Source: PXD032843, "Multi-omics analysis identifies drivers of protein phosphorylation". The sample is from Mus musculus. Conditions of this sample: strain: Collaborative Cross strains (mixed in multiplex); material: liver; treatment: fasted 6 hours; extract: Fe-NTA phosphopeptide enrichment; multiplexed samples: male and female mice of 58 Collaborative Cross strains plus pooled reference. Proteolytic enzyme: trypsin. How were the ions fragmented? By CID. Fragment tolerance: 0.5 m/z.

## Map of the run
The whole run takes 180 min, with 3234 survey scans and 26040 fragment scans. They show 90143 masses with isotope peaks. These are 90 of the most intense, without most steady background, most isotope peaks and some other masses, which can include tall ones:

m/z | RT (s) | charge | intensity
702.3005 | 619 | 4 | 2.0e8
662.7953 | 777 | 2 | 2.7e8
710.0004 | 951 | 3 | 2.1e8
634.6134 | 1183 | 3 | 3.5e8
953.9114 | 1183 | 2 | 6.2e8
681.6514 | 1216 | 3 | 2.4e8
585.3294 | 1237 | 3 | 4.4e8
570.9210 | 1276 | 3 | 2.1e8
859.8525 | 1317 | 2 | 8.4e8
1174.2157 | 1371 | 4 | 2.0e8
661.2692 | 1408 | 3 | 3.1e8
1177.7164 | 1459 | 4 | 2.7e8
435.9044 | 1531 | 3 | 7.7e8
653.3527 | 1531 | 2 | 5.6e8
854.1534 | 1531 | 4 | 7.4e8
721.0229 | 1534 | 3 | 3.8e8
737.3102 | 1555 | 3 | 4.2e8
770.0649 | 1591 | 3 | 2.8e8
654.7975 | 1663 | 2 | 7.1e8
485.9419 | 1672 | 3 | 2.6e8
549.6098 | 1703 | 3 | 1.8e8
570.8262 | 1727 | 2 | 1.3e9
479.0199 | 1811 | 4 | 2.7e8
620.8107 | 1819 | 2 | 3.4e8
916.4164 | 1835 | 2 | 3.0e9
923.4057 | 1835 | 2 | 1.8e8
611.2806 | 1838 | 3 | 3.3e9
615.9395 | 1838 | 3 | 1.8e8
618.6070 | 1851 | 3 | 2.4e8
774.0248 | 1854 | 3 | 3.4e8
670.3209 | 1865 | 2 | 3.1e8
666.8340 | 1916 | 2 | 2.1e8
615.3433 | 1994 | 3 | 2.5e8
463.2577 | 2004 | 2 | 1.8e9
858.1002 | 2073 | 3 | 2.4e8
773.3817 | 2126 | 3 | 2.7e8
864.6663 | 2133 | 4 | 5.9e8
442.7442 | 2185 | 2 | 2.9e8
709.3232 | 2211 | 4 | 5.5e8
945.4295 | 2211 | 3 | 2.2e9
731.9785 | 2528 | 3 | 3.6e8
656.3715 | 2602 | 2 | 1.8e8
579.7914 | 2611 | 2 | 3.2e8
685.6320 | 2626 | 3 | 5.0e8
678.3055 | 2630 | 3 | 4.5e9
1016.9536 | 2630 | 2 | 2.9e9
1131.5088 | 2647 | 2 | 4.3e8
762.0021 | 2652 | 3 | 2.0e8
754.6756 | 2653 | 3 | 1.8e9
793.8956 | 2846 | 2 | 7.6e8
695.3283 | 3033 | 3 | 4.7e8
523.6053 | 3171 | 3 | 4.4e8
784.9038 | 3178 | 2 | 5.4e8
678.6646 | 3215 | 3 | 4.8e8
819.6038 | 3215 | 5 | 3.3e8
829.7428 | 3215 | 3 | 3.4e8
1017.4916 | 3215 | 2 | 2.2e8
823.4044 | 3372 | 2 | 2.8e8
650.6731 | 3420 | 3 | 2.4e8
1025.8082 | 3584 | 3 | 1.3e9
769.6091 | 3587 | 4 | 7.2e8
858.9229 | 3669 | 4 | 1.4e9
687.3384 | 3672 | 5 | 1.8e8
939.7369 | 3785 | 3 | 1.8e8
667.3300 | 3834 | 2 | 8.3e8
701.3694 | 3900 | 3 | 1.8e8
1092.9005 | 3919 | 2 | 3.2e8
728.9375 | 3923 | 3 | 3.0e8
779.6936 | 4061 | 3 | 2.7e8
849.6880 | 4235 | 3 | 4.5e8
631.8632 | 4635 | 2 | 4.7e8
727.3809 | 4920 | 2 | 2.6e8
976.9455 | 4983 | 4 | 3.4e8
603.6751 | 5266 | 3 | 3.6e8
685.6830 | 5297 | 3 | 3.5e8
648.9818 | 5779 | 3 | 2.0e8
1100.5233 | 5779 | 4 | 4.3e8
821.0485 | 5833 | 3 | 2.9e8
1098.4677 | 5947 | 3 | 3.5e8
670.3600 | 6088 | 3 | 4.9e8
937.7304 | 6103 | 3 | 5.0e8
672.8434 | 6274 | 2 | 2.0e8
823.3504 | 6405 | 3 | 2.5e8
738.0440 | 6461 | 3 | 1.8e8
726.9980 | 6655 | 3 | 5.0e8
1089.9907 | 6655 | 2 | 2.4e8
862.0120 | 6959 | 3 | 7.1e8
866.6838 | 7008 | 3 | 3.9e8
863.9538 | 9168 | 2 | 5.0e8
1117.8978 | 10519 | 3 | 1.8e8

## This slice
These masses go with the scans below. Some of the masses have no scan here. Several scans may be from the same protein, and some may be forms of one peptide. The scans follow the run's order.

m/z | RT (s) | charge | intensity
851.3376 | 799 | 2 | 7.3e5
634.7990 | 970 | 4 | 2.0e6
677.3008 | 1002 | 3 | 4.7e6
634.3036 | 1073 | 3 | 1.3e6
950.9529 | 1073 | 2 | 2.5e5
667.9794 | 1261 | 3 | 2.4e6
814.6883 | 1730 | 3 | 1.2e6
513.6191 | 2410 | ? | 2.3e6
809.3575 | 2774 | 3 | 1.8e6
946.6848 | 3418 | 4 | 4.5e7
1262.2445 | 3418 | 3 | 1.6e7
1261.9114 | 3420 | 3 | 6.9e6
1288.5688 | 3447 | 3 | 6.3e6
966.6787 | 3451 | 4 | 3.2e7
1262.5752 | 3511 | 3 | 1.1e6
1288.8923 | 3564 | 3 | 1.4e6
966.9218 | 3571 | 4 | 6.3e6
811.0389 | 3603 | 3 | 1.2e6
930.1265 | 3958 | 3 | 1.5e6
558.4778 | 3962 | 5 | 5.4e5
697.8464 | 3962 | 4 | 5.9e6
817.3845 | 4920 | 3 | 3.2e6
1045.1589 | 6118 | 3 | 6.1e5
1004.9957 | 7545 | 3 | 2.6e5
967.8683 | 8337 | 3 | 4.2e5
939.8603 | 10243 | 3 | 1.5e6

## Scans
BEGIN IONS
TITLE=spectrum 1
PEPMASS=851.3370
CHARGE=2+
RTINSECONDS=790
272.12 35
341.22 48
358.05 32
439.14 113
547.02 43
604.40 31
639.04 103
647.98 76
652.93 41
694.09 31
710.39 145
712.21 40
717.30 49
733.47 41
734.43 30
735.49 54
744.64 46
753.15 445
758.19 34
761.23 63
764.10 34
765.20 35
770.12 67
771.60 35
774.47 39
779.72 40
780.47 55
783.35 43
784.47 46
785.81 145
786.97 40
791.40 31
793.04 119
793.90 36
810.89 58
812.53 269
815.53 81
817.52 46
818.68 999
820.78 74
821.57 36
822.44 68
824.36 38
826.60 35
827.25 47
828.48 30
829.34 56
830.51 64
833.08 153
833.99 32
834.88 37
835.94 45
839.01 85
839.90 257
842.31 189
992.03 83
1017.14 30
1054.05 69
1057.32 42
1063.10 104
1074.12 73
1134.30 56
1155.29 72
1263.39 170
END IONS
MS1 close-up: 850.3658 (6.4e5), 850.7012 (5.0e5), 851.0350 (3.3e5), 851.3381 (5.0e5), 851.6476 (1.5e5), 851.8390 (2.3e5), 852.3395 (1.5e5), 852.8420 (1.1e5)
Candidate: (ac)-M(ox)EEVTSQEAAES(ph)PR
Match confidence: 99%
From: Zinc finger protein 655 (Znf655, Q9CZP3)
Assigned peaks:
272.12 → y_2
439.14 → y_3
547.02 → b_4
639.04 → y_5
647.98 → b_5
839.01 → y_7
842.31 → parent-H2O(2+)
992.03 → b_8
1057.32 → y_10-H3PO4
1063.10 → b_9
1134.30 → b_10
1155.29 → y_10
1263.39 → b_11

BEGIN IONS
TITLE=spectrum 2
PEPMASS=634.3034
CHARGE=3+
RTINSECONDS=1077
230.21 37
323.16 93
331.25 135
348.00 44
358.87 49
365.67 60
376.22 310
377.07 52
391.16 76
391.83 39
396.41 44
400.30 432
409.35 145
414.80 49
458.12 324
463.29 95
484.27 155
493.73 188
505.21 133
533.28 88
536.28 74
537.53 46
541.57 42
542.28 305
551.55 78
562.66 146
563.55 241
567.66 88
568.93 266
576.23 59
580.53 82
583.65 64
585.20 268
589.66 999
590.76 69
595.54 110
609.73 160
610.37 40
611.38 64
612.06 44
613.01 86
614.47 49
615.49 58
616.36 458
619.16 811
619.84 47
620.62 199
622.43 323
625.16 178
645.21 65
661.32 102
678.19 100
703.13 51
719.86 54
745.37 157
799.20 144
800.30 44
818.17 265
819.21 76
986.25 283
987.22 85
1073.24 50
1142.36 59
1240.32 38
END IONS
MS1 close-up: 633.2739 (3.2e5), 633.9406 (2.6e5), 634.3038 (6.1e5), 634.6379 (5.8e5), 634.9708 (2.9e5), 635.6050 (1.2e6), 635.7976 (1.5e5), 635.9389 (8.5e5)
Candidate: (tmt)-DQTEDPASS(ph)PTSK(tmt)
Match confidence: 98%
From: Transmembrane protein 132E (Tmem132e, Q6IEE6)
Assigned peaks:
331.25 → y_4(2+)
365.67 → y_5-H3PO4(2+)
376.22 → y_1
377.07 → y_1 iso1
458.12 → y_6(2+) or b_6(2+)
463.29 → y_2
493.73 → y_7(2+) or b_7(2+)
533.28 → y_8-H2O(2+)
542.28 → y_8(2+)
615.49 → y_10-H3PO4(2+)
620.62 → b_9(2+) or b_10-H3PO4(2+)
661.32 → y_4
703.13 → b_4
719.86 → b_11(2+)
818.17 → b_5
819.21 → b_5 iso1
986.25 → b_7 or y_7
1073.24 → b_8
1142.36 → b_9-H3PO4
1240.32 → b_9

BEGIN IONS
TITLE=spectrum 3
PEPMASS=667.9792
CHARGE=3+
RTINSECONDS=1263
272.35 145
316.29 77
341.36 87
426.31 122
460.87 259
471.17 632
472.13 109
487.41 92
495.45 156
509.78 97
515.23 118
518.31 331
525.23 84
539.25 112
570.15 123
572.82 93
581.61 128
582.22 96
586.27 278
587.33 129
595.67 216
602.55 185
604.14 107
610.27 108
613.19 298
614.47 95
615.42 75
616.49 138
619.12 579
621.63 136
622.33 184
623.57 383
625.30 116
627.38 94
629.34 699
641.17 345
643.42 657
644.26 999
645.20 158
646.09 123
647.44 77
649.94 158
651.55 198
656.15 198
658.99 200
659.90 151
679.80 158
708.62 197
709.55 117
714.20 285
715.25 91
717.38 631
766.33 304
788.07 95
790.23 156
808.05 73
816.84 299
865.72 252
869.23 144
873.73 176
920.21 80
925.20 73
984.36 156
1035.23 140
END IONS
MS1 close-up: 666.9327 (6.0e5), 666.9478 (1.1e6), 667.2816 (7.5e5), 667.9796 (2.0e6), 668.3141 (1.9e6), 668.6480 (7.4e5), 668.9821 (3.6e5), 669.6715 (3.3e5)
Candidate: (tmt)-VSVEPQDS(ph)HQDAQPR
Match confidence: 99%
From: Solute carrier organic anion transporter family member 2B1 (Slco2b1, Q8BXB6)
Assigned peaks:
426.31 → y_7(2+)
460.87 → y_8-H3PO4(2+)
471.17 → y_4
472.13 → y_4 iso1
509.78 → y_8(2+)
515.23 → b_3
518.31 → y_9-H3PO4(2+)
586.27 → y_5
587.33 → y_5 iso1
595.67 → b_9-H3PO4(2+)
644.26 → b_4
645.20 → b_4 iso1
679.80 → y_11(2+)
714.20 → y_6
715.25 → y_6 iso1
717.38 → b_11-H3PO4(2+)
766.33 → b_11(2+)
816.84 → b_13-H3PO4(2+)
865.72 → b_13(2+) or b_14-H3PO4(2+)
869.23 → b_6
984.36 → b_7

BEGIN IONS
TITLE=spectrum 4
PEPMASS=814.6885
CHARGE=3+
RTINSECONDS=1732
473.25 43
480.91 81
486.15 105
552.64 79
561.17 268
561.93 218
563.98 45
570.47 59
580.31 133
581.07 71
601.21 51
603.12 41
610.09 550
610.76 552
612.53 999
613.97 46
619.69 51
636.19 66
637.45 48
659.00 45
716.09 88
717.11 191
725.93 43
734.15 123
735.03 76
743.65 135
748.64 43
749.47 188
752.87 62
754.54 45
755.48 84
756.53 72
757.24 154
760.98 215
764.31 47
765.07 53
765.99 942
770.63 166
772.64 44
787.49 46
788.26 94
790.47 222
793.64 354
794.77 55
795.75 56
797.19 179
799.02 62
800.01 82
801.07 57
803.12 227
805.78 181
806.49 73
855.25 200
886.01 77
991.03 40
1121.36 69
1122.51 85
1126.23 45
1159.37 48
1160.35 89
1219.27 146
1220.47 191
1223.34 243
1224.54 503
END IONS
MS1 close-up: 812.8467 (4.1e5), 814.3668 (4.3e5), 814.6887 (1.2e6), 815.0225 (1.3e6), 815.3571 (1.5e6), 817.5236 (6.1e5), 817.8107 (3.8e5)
Candidate: (tmt)-SIS(ph)HPESGDPPTM(ox)AEGEGYR
Match confidence: 40%
Alternatives: (tmt)-S(ph)ISHPESGDPPTM(ox)AEGEGYR - 30%; (tmt)-SISHPES(ph)GDPPTM(ox)AEGEGYR - 15%
Localization is not certain.
From: Acyl-coenzyme A thioesterase 11 (Acot11, Q8VHQ9)
Assigned peaks (best match):
480.91 → b_6(2+)
552.64 → b_8(2+)
561.17 → b_9-H3PO4(2+)
610.09 → b_9(2+) or b_10-H3PO4(2+)
612.53 → y_11(2+)
636.19 → b_4-H3PO4
716.09 → b_4-H2O
734.15 → b_4
735.03 → b_4 iso1
797.19 → y_15-H2O(2+)
855.25 → y_16(2+)
1121.36 → b_9-H3PO4
1126.23 → y_10
1219.27 → b_9
1223.34 → y_11

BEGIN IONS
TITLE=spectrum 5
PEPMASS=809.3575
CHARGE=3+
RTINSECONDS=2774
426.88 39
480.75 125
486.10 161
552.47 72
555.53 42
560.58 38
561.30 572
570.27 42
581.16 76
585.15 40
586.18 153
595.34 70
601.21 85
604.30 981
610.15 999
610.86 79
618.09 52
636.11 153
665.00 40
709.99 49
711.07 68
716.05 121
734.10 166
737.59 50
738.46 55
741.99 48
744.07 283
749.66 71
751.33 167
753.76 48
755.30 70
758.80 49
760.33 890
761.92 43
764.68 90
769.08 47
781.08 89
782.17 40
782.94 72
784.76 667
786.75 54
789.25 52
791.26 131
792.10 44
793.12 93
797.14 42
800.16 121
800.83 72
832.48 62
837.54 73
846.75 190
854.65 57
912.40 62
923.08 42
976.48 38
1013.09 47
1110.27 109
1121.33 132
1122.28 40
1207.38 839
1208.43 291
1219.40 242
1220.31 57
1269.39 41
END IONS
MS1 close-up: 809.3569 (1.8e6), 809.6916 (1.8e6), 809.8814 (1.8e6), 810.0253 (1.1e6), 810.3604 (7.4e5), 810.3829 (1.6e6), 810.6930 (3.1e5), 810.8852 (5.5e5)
Candidate: (tmt)-S(ph)ISHPESGDPPTMAEGEGYR
Match confidence: 55%
Alternatives: (tmt)-SIS(ph)HPESGDPPTMAEGEGYR - 40%
Localization is not certain.
From: Acyl-coenzyme A thioesterase 11 (Acot11, Q8VHQ9)
Assigned peaks (best match):
480.75 → b_6(2+)
555.53 → y_10(2+)
561.30 → b_9-H3PO4(2+)
581.16 → y_5
604.30 → y_11(2+)
610.15 → b_9(2+) or b_10-H3PO4(2+)
636.11 → b_4-H3PO4
709.99 → y_6
716.05 → b_4-H2O
734.10 → b_4
781.08 → y_7
782.17 → y_7 iso1
846.75 → y_16(2+)
912.40 → y_8
1110.27 → y_10
1121.33 → b_9-H3PO4
1122.28 → b_9-H3PO4 iso1
1207.38 → y_11
1208.43 → y_11 iso1
1219.40 → b_9
1220.31 → b_9 iso1

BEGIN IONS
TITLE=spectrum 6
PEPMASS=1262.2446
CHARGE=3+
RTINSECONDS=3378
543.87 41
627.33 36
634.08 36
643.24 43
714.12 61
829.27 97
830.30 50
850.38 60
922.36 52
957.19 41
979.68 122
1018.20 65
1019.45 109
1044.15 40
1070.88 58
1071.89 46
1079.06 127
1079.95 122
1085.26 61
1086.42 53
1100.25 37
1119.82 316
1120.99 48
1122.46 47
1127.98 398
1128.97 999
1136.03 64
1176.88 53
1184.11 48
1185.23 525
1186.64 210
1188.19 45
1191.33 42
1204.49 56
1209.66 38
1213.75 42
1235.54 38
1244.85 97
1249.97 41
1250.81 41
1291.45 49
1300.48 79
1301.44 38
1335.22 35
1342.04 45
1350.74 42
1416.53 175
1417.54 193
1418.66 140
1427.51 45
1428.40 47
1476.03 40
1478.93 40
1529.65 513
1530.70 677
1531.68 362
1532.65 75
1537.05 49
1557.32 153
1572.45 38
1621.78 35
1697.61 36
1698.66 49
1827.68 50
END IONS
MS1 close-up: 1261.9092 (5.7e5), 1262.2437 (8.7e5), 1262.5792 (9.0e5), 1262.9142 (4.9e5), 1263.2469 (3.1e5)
Candidate: (tmt)-QADVADQQTTELPAENGETENQS(ph)PASEEEK(tmt) picked at isotope +1
Match confidence: 65%
Alternatives: (tmt)-QADVADQQTTELPAEN(deam)GETENQS(ph)PASEEEK(tmt) - 25%
Either deamidation, or the instrument picked a heavier isotope.
From: Non-histone chromosomal protein HMG-14 (Hmgn1, P18608)
Assigned peaks (best match):
634.08 → y_3
643.24 → b_4
829.27 → b_6
830.30 → b_6 iso1
850.38 → y_5
922.36 → y_14(2+)
957.19 → b_7
979.68 → y_15(2+)
1079.06 → y_18-H3PO4(2+) or y_17(2+)
1085.26 → b_8
1086.42 → b_8 iso1
1127.98 → y_18(2+)
1185.23 → y_8
1186.64 → b_9
1416.53 → b_11
1417.54 → b_11 iso1
1427.51 → y_10
1428.40 → y_10 iso1
1529.65 → b_12
1697.61 → b_14

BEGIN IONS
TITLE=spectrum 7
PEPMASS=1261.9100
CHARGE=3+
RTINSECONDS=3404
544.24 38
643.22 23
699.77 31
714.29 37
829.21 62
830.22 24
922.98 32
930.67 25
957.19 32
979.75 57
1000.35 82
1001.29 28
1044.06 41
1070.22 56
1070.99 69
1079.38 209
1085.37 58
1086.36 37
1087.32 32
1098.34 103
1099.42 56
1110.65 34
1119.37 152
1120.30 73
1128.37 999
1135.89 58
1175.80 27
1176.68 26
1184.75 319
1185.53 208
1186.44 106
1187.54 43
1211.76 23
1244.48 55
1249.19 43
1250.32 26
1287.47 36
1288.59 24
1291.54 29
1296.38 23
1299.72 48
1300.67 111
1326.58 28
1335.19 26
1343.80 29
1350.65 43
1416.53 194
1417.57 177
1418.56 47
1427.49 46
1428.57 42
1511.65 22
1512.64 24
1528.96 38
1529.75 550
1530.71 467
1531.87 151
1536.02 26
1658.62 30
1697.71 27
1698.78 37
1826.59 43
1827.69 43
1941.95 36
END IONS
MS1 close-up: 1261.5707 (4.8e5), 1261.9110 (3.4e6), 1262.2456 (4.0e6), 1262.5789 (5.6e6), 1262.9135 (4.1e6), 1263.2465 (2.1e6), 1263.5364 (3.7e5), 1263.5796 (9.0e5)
Candidate: (tmt)-QADVADQQTTELPAENGETENQSPAS(ph)EEEK(tmt)
Match confidence: 95%
From: Non-histone chromosomal protein HMG-14 (Hmgn1, P18608)
Assigned peaks:
643.22 → b_4
714.29 → b_5
1000.35 → y_7-H3PO4
1079.38 → y_17(2+)
1085.37 → b_8
1086.36 → b_8 iso1
1098.34 → y_7
1099.42 → y_7 iso1
1119.37 → y_18-NH3(2+) or y_18-H2O(2+)
1128.37 → y_18(2+)
1184.75 → y_19(2+)
1287.47 → b_10
1288.59 → b_10 iso1
1296.38 → y_9-NH3
1416.53 → b_11
1417.57 → b_11 iso1
1511.65 → b_12-H2O
1512.64 → b_12-NH3
1529.75 → b_12
1530.71 → b_12 iso1
1697.71 → b_14
1826.59 → y_14-NH3
1827.69 → y_14-NH3 iso1

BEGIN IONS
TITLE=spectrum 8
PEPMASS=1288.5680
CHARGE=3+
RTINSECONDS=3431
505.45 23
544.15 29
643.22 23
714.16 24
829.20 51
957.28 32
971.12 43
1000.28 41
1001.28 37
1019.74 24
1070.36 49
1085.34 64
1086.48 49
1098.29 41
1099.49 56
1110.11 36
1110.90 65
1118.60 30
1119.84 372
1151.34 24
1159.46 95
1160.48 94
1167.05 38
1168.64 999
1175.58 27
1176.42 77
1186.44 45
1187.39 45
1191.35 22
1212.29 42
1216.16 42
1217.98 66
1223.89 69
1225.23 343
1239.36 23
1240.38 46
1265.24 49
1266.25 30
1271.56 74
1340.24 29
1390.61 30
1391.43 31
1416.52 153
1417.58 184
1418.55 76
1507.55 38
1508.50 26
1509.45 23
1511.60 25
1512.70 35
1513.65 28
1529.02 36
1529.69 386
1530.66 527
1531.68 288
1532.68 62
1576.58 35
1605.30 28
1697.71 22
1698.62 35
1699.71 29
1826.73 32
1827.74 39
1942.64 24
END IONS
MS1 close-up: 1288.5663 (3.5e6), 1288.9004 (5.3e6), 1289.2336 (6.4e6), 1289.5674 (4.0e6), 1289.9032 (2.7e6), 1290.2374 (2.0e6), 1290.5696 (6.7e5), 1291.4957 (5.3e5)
Against scan 7, this peptide measures about 79.97 Da heavier. Shared peaks include that scan's b_4, b_5, b_8, b_11, b_12, b_14 and y_7. Shifted by that mass, divided by the ion's charge: scan 7's y_17(2+) to 1119.84.
Candidate: (tmt)-QADVADQQTTELPAENGETENQS(ph)PAS(ph)EEEK(tmt)
Match confidence: 95%
From: Non-histone chromosomal protein HMG-14 (Hmgn1, P18608)
Assigned peaks:
544.15 → b_3
643.22 → b_4
714.16 → b_5
829.20 → b_6
957.28 → b_7
1000.28 → y_7-H3PO4
1070.36 → y_17-H3PO4(2+)
1085.34 → b_8
1086.48 → b_8 iso1
1098.29 → y_7
1119.84 → y_17(2+)
1159.46 → y_18-NH3(2+) or y_18-H2O(2+)
1175.58 → y_19-H3PO4(2+)
1186.44 → b_9
1265.24 → y_8
1266.25 → y_8 iso1
1416.52 → b_11
1507.55 → y_10
1508.50 → y_10 iso1
1511.60 → b_12-H2O
1529.69 → b_12
1697.71 → b_14
1826.73 → b_15
1827.74 → b_15 iso1

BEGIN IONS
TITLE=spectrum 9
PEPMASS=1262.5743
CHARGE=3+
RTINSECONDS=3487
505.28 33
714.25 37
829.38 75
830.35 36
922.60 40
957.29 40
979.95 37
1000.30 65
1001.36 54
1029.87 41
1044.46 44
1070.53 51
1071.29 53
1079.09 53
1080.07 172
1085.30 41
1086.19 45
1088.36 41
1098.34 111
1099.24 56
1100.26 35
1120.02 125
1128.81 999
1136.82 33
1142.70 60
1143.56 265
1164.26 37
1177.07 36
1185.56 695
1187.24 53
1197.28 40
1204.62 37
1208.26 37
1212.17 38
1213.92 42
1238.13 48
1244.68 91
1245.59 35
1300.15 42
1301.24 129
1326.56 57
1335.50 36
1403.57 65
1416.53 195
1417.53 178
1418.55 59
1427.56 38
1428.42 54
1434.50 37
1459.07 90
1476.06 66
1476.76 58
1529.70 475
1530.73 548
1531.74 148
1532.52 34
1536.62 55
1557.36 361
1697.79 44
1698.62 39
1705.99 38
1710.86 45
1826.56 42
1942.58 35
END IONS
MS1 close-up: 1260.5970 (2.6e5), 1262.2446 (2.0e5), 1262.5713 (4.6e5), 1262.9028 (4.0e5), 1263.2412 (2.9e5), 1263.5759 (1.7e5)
Candidate: (tmt)-QADVADQQTTELPAEN(deam)GETENQSPAS(ph)EEEK(tmt) picked at isotope +1
Match confidence: 75%
Alternatives: (tmt)-QADVADQQTTELPAENGETEN(deam)QSPAS(ph)EEEK(tmt) picked at isotope +1 - 10%
From: Non-histone chromosomal protein HMG-14 (Hmgn1, P18608)
Assigned peaks (best match):
505.28 → y_2
829.38 → b_6
830.35 → b_6 iso1
957.29 → b_7
979.95 → y_15(2+)
1044.46 → y_16(2+)
1080.07 → y_17(2+)
1085.30 → b_8
1098.34 → y_7
1099.24 → y_7 iso1
1128.81 → y_18(2+)
1185.56 → y_8
1300.15 → y_21(2+)
1416.53 → b_11
1417.53 → b_11 iso1
1427.56 → y_10
1529.70 → b_12
1530.73 → b_12 iso1
1697.79 → b_14
1698.62 → b_14 iso1

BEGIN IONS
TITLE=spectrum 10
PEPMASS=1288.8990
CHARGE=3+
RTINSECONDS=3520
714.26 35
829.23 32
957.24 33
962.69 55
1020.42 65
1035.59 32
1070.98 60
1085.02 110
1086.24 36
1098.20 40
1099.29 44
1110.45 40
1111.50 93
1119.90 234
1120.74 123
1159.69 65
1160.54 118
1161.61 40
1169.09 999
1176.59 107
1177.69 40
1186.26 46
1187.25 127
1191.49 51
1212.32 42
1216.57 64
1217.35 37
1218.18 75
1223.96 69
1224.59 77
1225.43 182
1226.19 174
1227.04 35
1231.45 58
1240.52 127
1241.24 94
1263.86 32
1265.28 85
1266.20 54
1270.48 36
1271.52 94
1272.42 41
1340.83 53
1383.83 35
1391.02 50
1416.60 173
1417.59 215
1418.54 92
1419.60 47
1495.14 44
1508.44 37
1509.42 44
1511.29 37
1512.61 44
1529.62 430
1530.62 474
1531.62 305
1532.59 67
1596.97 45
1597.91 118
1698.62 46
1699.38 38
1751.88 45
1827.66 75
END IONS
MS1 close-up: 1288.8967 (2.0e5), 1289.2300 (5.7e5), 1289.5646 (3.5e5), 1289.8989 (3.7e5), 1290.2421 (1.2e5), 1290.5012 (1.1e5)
Candidate: (tmt)-QADVADQQTTELPAENGETENQS(ph)PAS(ph)EEEK(tmt) picked at isotope +1
Match confidence: 55%
Alternatives: (tmt)-QADVADQQTTELPAEN(deam)GETENQS(ph)PAS(ph)EEEK(tmt) - 15%; (tmt)-QADVADQQTTELPAENGET(ph)ENQSPAS(ph)EEEK(tmt) picked at isotope +1 - 5%
From: Non-histone chromosomal protein HMG-14 (Hmgn1, P18608), if the peptide is right
Assigned peaks (best match):
714.26 → b_5
829.23 → b_6
957.24 → b_7
1119.90 → y_17(2+)
1224.59 → y_19(2+)
1240.52 → y_20-H3PO4(2+)
1265.28 → y_8
1266.20 → y_8 iso1
1270.48 → b_10-NH3
1416.60 → b_11
1512.61 → b_12-NH3
1529.62 → b_12
1530.62 → b_12 iso1

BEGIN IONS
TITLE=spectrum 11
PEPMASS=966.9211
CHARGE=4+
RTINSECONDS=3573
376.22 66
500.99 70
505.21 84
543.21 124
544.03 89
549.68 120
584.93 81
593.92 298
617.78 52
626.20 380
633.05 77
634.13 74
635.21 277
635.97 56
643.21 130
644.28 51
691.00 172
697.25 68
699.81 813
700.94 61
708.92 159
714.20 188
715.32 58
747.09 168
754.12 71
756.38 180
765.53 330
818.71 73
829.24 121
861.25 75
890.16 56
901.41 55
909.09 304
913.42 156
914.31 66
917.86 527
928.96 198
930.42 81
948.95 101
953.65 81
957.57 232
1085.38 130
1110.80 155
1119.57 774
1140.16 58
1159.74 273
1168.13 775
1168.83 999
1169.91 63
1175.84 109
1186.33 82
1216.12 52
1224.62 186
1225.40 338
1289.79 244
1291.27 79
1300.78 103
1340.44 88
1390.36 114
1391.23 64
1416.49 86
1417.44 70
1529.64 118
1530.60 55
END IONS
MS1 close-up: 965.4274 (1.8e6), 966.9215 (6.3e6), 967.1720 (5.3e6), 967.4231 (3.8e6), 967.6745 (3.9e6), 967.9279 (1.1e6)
Compared with scan 8, the neutral mass is about 0.97 Da heavier. Recurring here: that scan's b_4, b_5, b_6, b_7, b_8, b_9, b_11 and b_12.
Candidate: (tmt)-QADVADQQTTELPAEN(deam)GETENQS(ph)PAS(ph)EEEK(tmt)
Match confidence: 85%
From: Non-histone chromosomal protein HMG-14 (Hmgn1, P18608)
Assigned peaks:
376.22 → y_1
505.21 → y_2
549.68 → y_7(2+)
593.92 → b_9(2+)
626.20 → b_4-NH3
633.05 → y_8(2+)
643.21 → b_4
644.28 → b_4 iso1
708.92 → b_11(2+)
714.20 → b_5
715.32 → b_5 iso1
754.12 → y_10(2+)
765.53 → b_12(2+)
818.71 → y_11(2+)
829.24 → b_6
930.42 → y_5
957.57 → b_7
1085.38 → b_8
1110.80 → y_17-H2O(2+)
1119.57 → y_18-H3PO4(2+) or y_17(2+)
1168.83 → y_18(2+)
1175.84 → y_19-H3PO4(2+)
1186.33 → b_9
1225.40 → y_19(2+)
1289.79 → y_20(2+)
1300.78 → b_22(2+)
1340.44 → y_21(2+)
1390.36 → y_22(2+)
1416.49 → b_11
1417.44 → b_11 iso1
1529.64 → b_12
1530.60 → b_12 iso1

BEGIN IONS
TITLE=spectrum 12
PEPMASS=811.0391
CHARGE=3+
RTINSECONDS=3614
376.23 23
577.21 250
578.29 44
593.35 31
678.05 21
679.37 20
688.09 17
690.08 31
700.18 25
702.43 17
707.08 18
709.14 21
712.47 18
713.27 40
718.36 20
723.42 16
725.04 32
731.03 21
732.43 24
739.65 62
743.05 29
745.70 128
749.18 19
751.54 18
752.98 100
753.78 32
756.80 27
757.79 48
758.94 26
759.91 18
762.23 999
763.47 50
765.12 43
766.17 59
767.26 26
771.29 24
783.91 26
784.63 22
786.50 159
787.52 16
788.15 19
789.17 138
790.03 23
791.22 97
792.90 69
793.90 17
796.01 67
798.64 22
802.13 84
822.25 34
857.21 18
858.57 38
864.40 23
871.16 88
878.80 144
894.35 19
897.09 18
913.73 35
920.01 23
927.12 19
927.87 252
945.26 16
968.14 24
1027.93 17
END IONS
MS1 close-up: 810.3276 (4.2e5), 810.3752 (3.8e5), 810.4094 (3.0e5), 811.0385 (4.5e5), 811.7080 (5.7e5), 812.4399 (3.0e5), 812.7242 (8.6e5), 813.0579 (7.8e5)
Candidate: (tmt)-HPEPVPEEGS(ph)EDELPPQVH
Match confidence: 99%
From: Autophagy-related protein 9A (Atg9a, Q68FE2)
Assigned peaks:
577.21 → y_5
578.29 → y_5 iso1
593.35 → b_3
757.79 → b_12-H3PO4(2+)
878.80 → b_14-H3PO4(2+)
920.01 → y_16(2+)
927.87 → b_14(2+) or b_15-H3PO4(2+)

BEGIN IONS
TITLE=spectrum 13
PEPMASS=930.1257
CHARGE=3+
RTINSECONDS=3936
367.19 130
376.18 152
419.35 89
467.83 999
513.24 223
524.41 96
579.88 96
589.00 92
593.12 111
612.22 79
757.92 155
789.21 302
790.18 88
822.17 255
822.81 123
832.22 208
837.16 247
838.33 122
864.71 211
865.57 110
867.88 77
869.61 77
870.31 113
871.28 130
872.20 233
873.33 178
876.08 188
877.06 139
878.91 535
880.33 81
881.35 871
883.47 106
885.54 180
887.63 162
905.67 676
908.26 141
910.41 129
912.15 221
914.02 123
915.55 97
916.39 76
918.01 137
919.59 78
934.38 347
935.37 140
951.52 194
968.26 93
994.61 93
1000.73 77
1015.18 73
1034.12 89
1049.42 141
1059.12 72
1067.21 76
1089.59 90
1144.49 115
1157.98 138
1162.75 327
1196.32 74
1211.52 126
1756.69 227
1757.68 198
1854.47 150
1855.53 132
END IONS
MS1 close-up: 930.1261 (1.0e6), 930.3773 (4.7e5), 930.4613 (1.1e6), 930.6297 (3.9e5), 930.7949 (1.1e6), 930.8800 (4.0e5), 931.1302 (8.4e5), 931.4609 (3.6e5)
Candidate: (tmt)-HPEPVPEEGS(ph)EDELPPQVHK(tmt)
Match confidence: 99%
From: Autophagy-related protein 9A (Atg9a, Q68FE2)
Assigned peaks:
367.19 → b_1
376.18 → y_1
419.35 → y_5(2+)
467.83 → y_6(2+)
513.24 → y_2
589.00 → y_8(2+)
593.12 → b_3
612.22 → y_3
757.92 → b_12-H3PO4(2+)
789.21 → b_5
790.18 → b_5 iso1
822.17 → b_13-H3PO4(2+)
822.81 → y_12(2+)
837.16 → y_5
838.33 → y_5 iso1
871.28 → b_13(2+)
878.91 → b_14-H3PO4(2+)
887.63 → y_13(2+)
934.38 → y_6
935.37 → y_6 iso1
951.52 → y_15-H3PO4(2+) or y_14(2+)
1015.18 → b_7
1049.42 → y_17-H3PO4(2+)
1089.59 → b_18-H3PO4(2+) or y_17-H2O(2+)
1144.49 → b_8
1157.98 → b_19-H3PO4(2+)
1162.75 → y_18(2+)
1211.52 → y_19(2+)
1756.69 → b_14-H3PO4 or y_13-NH3
1854.47 → b_14
1855.53 → b_14 iso1

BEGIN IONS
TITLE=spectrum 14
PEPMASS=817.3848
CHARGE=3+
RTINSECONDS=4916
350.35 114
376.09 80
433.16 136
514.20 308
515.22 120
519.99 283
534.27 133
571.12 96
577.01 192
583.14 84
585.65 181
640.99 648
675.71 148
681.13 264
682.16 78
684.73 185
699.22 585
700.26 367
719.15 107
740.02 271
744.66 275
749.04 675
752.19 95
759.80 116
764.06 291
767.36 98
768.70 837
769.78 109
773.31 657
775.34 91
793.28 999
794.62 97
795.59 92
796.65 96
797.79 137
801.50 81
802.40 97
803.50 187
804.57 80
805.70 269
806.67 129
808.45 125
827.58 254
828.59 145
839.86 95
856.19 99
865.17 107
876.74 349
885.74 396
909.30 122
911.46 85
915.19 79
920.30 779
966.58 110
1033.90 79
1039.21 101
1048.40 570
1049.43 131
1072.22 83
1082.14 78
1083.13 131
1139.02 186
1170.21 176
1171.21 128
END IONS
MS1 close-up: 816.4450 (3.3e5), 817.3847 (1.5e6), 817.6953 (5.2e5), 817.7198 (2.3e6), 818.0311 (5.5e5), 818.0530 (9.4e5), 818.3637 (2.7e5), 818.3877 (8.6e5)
Candidate: (tmt)-GHFQPLENQSEC(cam)LS(ph)PELR
Match confidence: 99%
From: Zinc finger protein 655 (Znf655, Q9CZP3)
Assigned peaks:
350.35 → b_4(2+)
514.20 → y_4
515.22 → y_4 iso1
571.12 → b_3
583.14 → y_5-H3PO4
585.65 → y_9(2+)
640.99 → b_9(2+)
681.13 → y_5
699.22 → b_4
749.04 → b_11(2+)
856.19 → y_7-H3PO4
876.74 → y_14(2+)
885.74 → b_13(2+)
909.30 → b_6
920.30 → b_14-H3PO4(2+)
1033.90 → y_17-H3PO4(2+)
1170.21 → y_9
1171.21 → y_9 iso1

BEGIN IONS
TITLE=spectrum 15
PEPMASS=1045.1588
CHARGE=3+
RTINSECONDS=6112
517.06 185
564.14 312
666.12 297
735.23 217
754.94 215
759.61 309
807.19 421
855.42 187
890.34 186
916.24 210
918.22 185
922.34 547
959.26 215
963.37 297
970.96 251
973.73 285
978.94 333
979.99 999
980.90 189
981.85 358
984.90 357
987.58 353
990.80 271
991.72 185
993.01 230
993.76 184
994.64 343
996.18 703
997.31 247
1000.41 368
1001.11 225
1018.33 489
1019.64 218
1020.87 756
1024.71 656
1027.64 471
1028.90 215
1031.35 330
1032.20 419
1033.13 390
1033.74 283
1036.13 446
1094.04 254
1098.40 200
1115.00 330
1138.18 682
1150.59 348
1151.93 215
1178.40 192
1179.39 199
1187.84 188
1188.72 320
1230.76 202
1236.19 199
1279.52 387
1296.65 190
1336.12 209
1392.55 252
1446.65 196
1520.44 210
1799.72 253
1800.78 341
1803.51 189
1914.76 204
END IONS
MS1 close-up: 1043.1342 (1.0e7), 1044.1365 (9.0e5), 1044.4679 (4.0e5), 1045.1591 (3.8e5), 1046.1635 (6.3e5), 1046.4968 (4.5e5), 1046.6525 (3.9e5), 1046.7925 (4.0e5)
Candidate: (tmt)-GTEFAESADAALQS(ph)DPALQDAGDTSK(tmt)
Match confidence: 80%
Alternatives: (tmt)-GTEFAES(ph)ADAALQSDPALQDAGDTSK(tmt) - 5%
Localization is not certain.
From: Glycophorin-C (Gypc, Q78HU7)
Assigned peaks (best match):
517.06 → b_3
564.14 → y_3
666.12 → y_11(2+)
735.23 → b_5
807.19 → y_6 or y_13(2+)
922.34 → y_7
963.37 → y_16(2+)
993.76 → b_18-H3PO4(2+)
1115.00 → b_20-H3PO4(2+)
1150.59 → b_21-H3PO4(2+)
1179.39 → b_22-H3PO4(2+)
1279.52 → b_11
1336.12 → b_24(2+)
1392.55 → b_12
1446.65 → y_12
1520.44 → b_13

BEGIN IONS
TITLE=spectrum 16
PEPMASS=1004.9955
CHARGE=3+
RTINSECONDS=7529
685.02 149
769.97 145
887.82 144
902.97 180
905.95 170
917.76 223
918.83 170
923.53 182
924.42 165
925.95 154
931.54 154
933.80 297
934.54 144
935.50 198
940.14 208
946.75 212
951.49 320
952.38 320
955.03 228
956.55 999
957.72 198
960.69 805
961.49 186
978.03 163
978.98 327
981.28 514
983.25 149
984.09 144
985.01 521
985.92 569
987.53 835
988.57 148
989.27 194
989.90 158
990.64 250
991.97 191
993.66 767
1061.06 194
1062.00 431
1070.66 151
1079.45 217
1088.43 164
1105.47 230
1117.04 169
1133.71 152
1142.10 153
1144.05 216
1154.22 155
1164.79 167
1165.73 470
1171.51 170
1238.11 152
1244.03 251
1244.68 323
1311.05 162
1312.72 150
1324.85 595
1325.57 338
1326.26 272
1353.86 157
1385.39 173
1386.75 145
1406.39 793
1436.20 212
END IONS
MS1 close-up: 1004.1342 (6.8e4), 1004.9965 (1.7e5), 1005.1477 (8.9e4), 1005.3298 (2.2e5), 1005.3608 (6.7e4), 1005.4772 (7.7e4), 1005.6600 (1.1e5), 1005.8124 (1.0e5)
Candidate: no confident match

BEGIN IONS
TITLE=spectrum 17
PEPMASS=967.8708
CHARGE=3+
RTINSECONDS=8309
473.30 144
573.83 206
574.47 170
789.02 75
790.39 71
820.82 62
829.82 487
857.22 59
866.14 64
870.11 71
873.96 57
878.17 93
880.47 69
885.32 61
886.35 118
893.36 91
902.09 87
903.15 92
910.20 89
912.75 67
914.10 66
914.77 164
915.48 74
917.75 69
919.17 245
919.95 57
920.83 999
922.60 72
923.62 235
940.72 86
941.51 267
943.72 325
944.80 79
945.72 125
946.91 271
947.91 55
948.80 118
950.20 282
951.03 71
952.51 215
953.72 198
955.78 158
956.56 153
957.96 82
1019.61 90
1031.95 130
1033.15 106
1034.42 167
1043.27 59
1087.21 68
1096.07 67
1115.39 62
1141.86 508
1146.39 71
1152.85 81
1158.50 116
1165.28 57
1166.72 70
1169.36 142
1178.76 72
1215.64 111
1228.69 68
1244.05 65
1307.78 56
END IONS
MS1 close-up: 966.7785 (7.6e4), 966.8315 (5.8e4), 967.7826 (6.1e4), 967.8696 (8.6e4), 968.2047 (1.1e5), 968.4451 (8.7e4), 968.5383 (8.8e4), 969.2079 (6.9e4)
Candidate: (tmt)-TTS(ph)LGALYQPSPTEPRPPLIPK(tmt)
Match confidence: 25%
Alternatives: (tmt)-TT(ph)SLGALYQPSPTEPRPPLIPK(tmt) - 10%; (tmt)-T(ph)TSLGALYQPSPTEPRPPLIPK(tmt) - 10%
Localization is not certain.
From: TBC1 domain family, member 16 (Tbc1d16, A2ABG4), if the peptide is right
Assigned peaks (best match):
473.30 → y_2
573.83 → y_8(2+) or b_9-H3PO4(2+)
829.82 → y_13(2+)
878.17 → b_15-H3PO4(2+)
893.36 → y_6 or y_14(2+)
1031.95 → y_16(2+)
1158.50 → b_19(2+)

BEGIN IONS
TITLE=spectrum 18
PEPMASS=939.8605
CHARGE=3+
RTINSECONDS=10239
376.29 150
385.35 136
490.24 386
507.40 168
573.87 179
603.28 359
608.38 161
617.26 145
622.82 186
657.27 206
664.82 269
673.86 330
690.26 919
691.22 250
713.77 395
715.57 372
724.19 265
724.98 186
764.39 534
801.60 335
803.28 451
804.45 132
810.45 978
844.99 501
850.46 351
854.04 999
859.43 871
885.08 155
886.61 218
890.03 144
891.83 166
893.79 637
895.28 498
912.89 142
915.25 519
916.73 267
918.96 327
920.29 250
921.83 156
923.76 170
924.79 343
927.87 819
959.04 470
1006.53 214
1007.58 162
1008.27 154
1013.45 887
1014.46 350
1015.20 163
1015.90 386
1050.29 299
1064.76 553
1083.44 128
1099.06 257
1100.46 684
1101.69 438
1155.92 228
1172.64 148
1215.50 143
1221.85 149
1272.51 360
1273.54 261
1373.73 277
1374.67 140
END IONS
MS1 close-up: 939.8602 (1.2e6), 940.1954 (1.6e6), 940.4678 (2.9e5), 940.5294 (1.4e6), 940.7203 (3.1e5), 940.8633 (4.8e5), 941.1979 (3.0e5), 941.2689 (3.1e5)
Candidate: (tmt)-K(tmt)LS(ph)FTESLTGDSPLLSLNK(tmt)
Match confidence: 80%
Alternatives: (tmt)-K(tmt)LSFT(ph)ESLTGDSPLLSLNK(tmt) - 15%
Localization is not certain.
From: Nuclear factor NF-kappa-B p105 subunit (Nfkb1, P25799)
Assigned peaks (best match):
376.29 → y_1
385.35 → b_3-H3PO4(2+)
490.24 → y_2
507.40 → y_7(2+) or b_4(2+)
573.87 → b_6-H3PO4(2+)
603.28 → y_3
608.38 → y_9(2+)
617.26 → b_7-H3PO4(2+)
622.82 → b_6(2+)
673.86 → b_8-H3PO4(2+)
690.26 → y_4
691.22 → y_4 iso1
724.19 → b_9-H3PO4(2+)
801.60 → b_10(2+)
803.28 → y_5
804.45 → y_5 iso1
810.45 → b_11-H3PO4(2+)
854.04 → b_12-H3PO4(2+)
859.43 → b_11(2+)
959.04 → b_14-H3PO4(2+)
1008.27 → b_14(2+)
1013.45 → y_7
1064.76 → b_15(2+)
1083.44 → y_8-NH3
1099.06 → b_16-H2O(2+)
1100.46 → y_8
1172.64 → b_18-H3PO4(2+)
1215.50 → y_9
1221.85 → b_18(2+)
1272.51 → y_10
1273.54 → y_10 iso1
1373.73 → y_11
1374.67 → y_11 iso1

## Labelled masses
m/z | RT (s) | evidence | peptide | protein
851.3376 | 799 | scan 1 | (ac)-M(ox)EEVTSQEAAES(ph)PR | Znf655
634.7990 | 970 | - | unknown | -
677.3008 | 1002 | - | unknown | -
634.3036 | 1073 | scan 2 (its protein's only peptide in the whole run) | (tmt)-DQTEDPASS(ph)PTSK(tmt) | Tmem132e (rests on one peptide)
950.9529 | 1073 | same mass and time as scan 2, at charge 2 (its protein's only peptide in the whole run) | (tmt)-DQTEDPASS(ph)PTSK(tmt) | Tmem132e (rests on one peptide)
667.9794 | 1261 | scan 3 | (tmt)-VSVEPQDS(ph)HQDAQPR | Slco2b1
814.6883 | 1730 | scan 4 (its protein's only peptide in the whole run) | (tmt)-SIS(ph)HPESGDPPTM(ox)AEGEGYR (site uncertain) | Acot11 (rests on one peptide)
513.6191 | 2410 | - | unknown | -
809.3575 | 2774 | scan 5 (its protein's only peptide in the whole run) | (tmt)-S(ph)ISHPESGDPPTMAEGEGYR (site uncertain) | Acot11 (rests on one peptide)
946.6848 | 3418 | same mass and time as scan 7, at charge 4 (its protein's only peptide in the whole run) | (tmt)-QADVADQQTTELPAENGETENQSPAS(ph)EEEK(tmt) | Hmgn1 (rests on one peptide)
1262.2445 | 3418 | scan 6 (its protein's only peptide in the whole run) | (tmt)-QADVADQQTTELPAENGETENQS(ph)PASEEEK(tmt) picked at isotope +1 (uncertain) | Hmgn1 (rests on one peptide)
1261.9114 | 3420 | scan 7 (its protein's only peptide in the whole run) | (tmt)-QADVADQQTTELPAENGETENQSPAS(ph)EEEK(tmt) | Hmgn1 (rests on one peptide)
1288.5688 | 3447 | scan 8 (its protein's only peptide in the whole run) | (tmt)-QADVADQQTTELPAENGETENQS(ph)PAS(ph)EEEK(tmt) | Hmgn1 (rests on one peptide)
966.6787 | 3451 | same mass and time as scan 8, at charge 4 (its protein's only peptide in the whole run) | (tmt)-QADVADQQTTELPAENGETENQS(ph)PAS(ph)EEEK(tmt) | Hmgn1 (rests on one peptide)
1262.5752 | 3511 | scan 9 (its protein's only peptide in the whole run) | (tmt)-QADVADQQTTELPAEN(deam)GETENQSPAS(ph)EEEK(tmt) picked at isotope +1 (uncertain) | Hmgn1 (rests on one peptide)
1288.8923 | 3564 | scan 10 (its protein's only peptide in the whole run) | (tmt)-QADVADQQTTELPAENGETENQS(ph)PAS(ph)EEEK(tmt) picked at isotope +1 (uncertain) | Hmgn1, if the peptide is right (rests on one peptide)
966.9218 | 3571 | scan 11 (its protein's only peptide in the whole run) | (tmt)-QADVADQQTTELPAEN(deam)GETENQS(ph)PAS(ph)EEEK(tmt) | Hmgn1 (rests on one peptide)
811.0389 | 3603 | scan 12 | (tmt)-HPEPVPEEGS(ph)EDELPPQVH | Atg9a
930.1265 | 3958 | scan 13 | (tmt)-HPEPVPEEGS(ph)EDELPPQVHK(tmt) | Atg9a
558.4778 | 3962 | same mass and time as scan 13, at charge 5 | (tmt)-HPEPVPEEGS(ph)EDELPPQVHK(tmt) | Atg9a
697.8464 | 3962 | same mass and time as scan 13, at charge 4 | (tmt)-HPEPVPEEGS(ph)EDELPPQVHK(tmt) | Atg9a
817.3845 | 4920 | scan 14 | (tmt)-GHFQPLENQSEC(cam)LS(ph)PELR | Znf655
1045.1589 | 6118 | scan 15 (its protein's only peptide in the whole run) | (tmt)-GTEFAESADAALQS(ph)DPALQDAGDTSK(tmt) (site uncertain) | Gypc (rests on one peptide)
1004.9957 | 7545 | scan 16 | unknown | -
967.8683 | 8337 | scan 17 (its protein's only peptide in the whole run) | (tmt)-TTS(ph)LGALYQPSPTEPRPPLIPK(tmt) (only a guess) | Tbc1d16, if the peptide is right (rests on one peptide)
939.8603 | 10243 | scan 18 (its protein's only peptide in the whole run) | (tmt)-K(tmt)LS(ph)FTESLTGDSPLLSLNK(tmt) (site uncertain) | Nfkb1 (rests on one peptide)

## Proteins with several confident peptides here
- Scans 1 and 14: 2 peptides of Zinc finger protein 655 (Znf655, Q9CZP3). These scans cover residues 1-32 of its 541 residues.
- Scans 12 and 13: 2 peptides of Autophagy-related protein 9A (Atg9a, Q68FE2). These scans cover residues 819-838 of its 839 residues.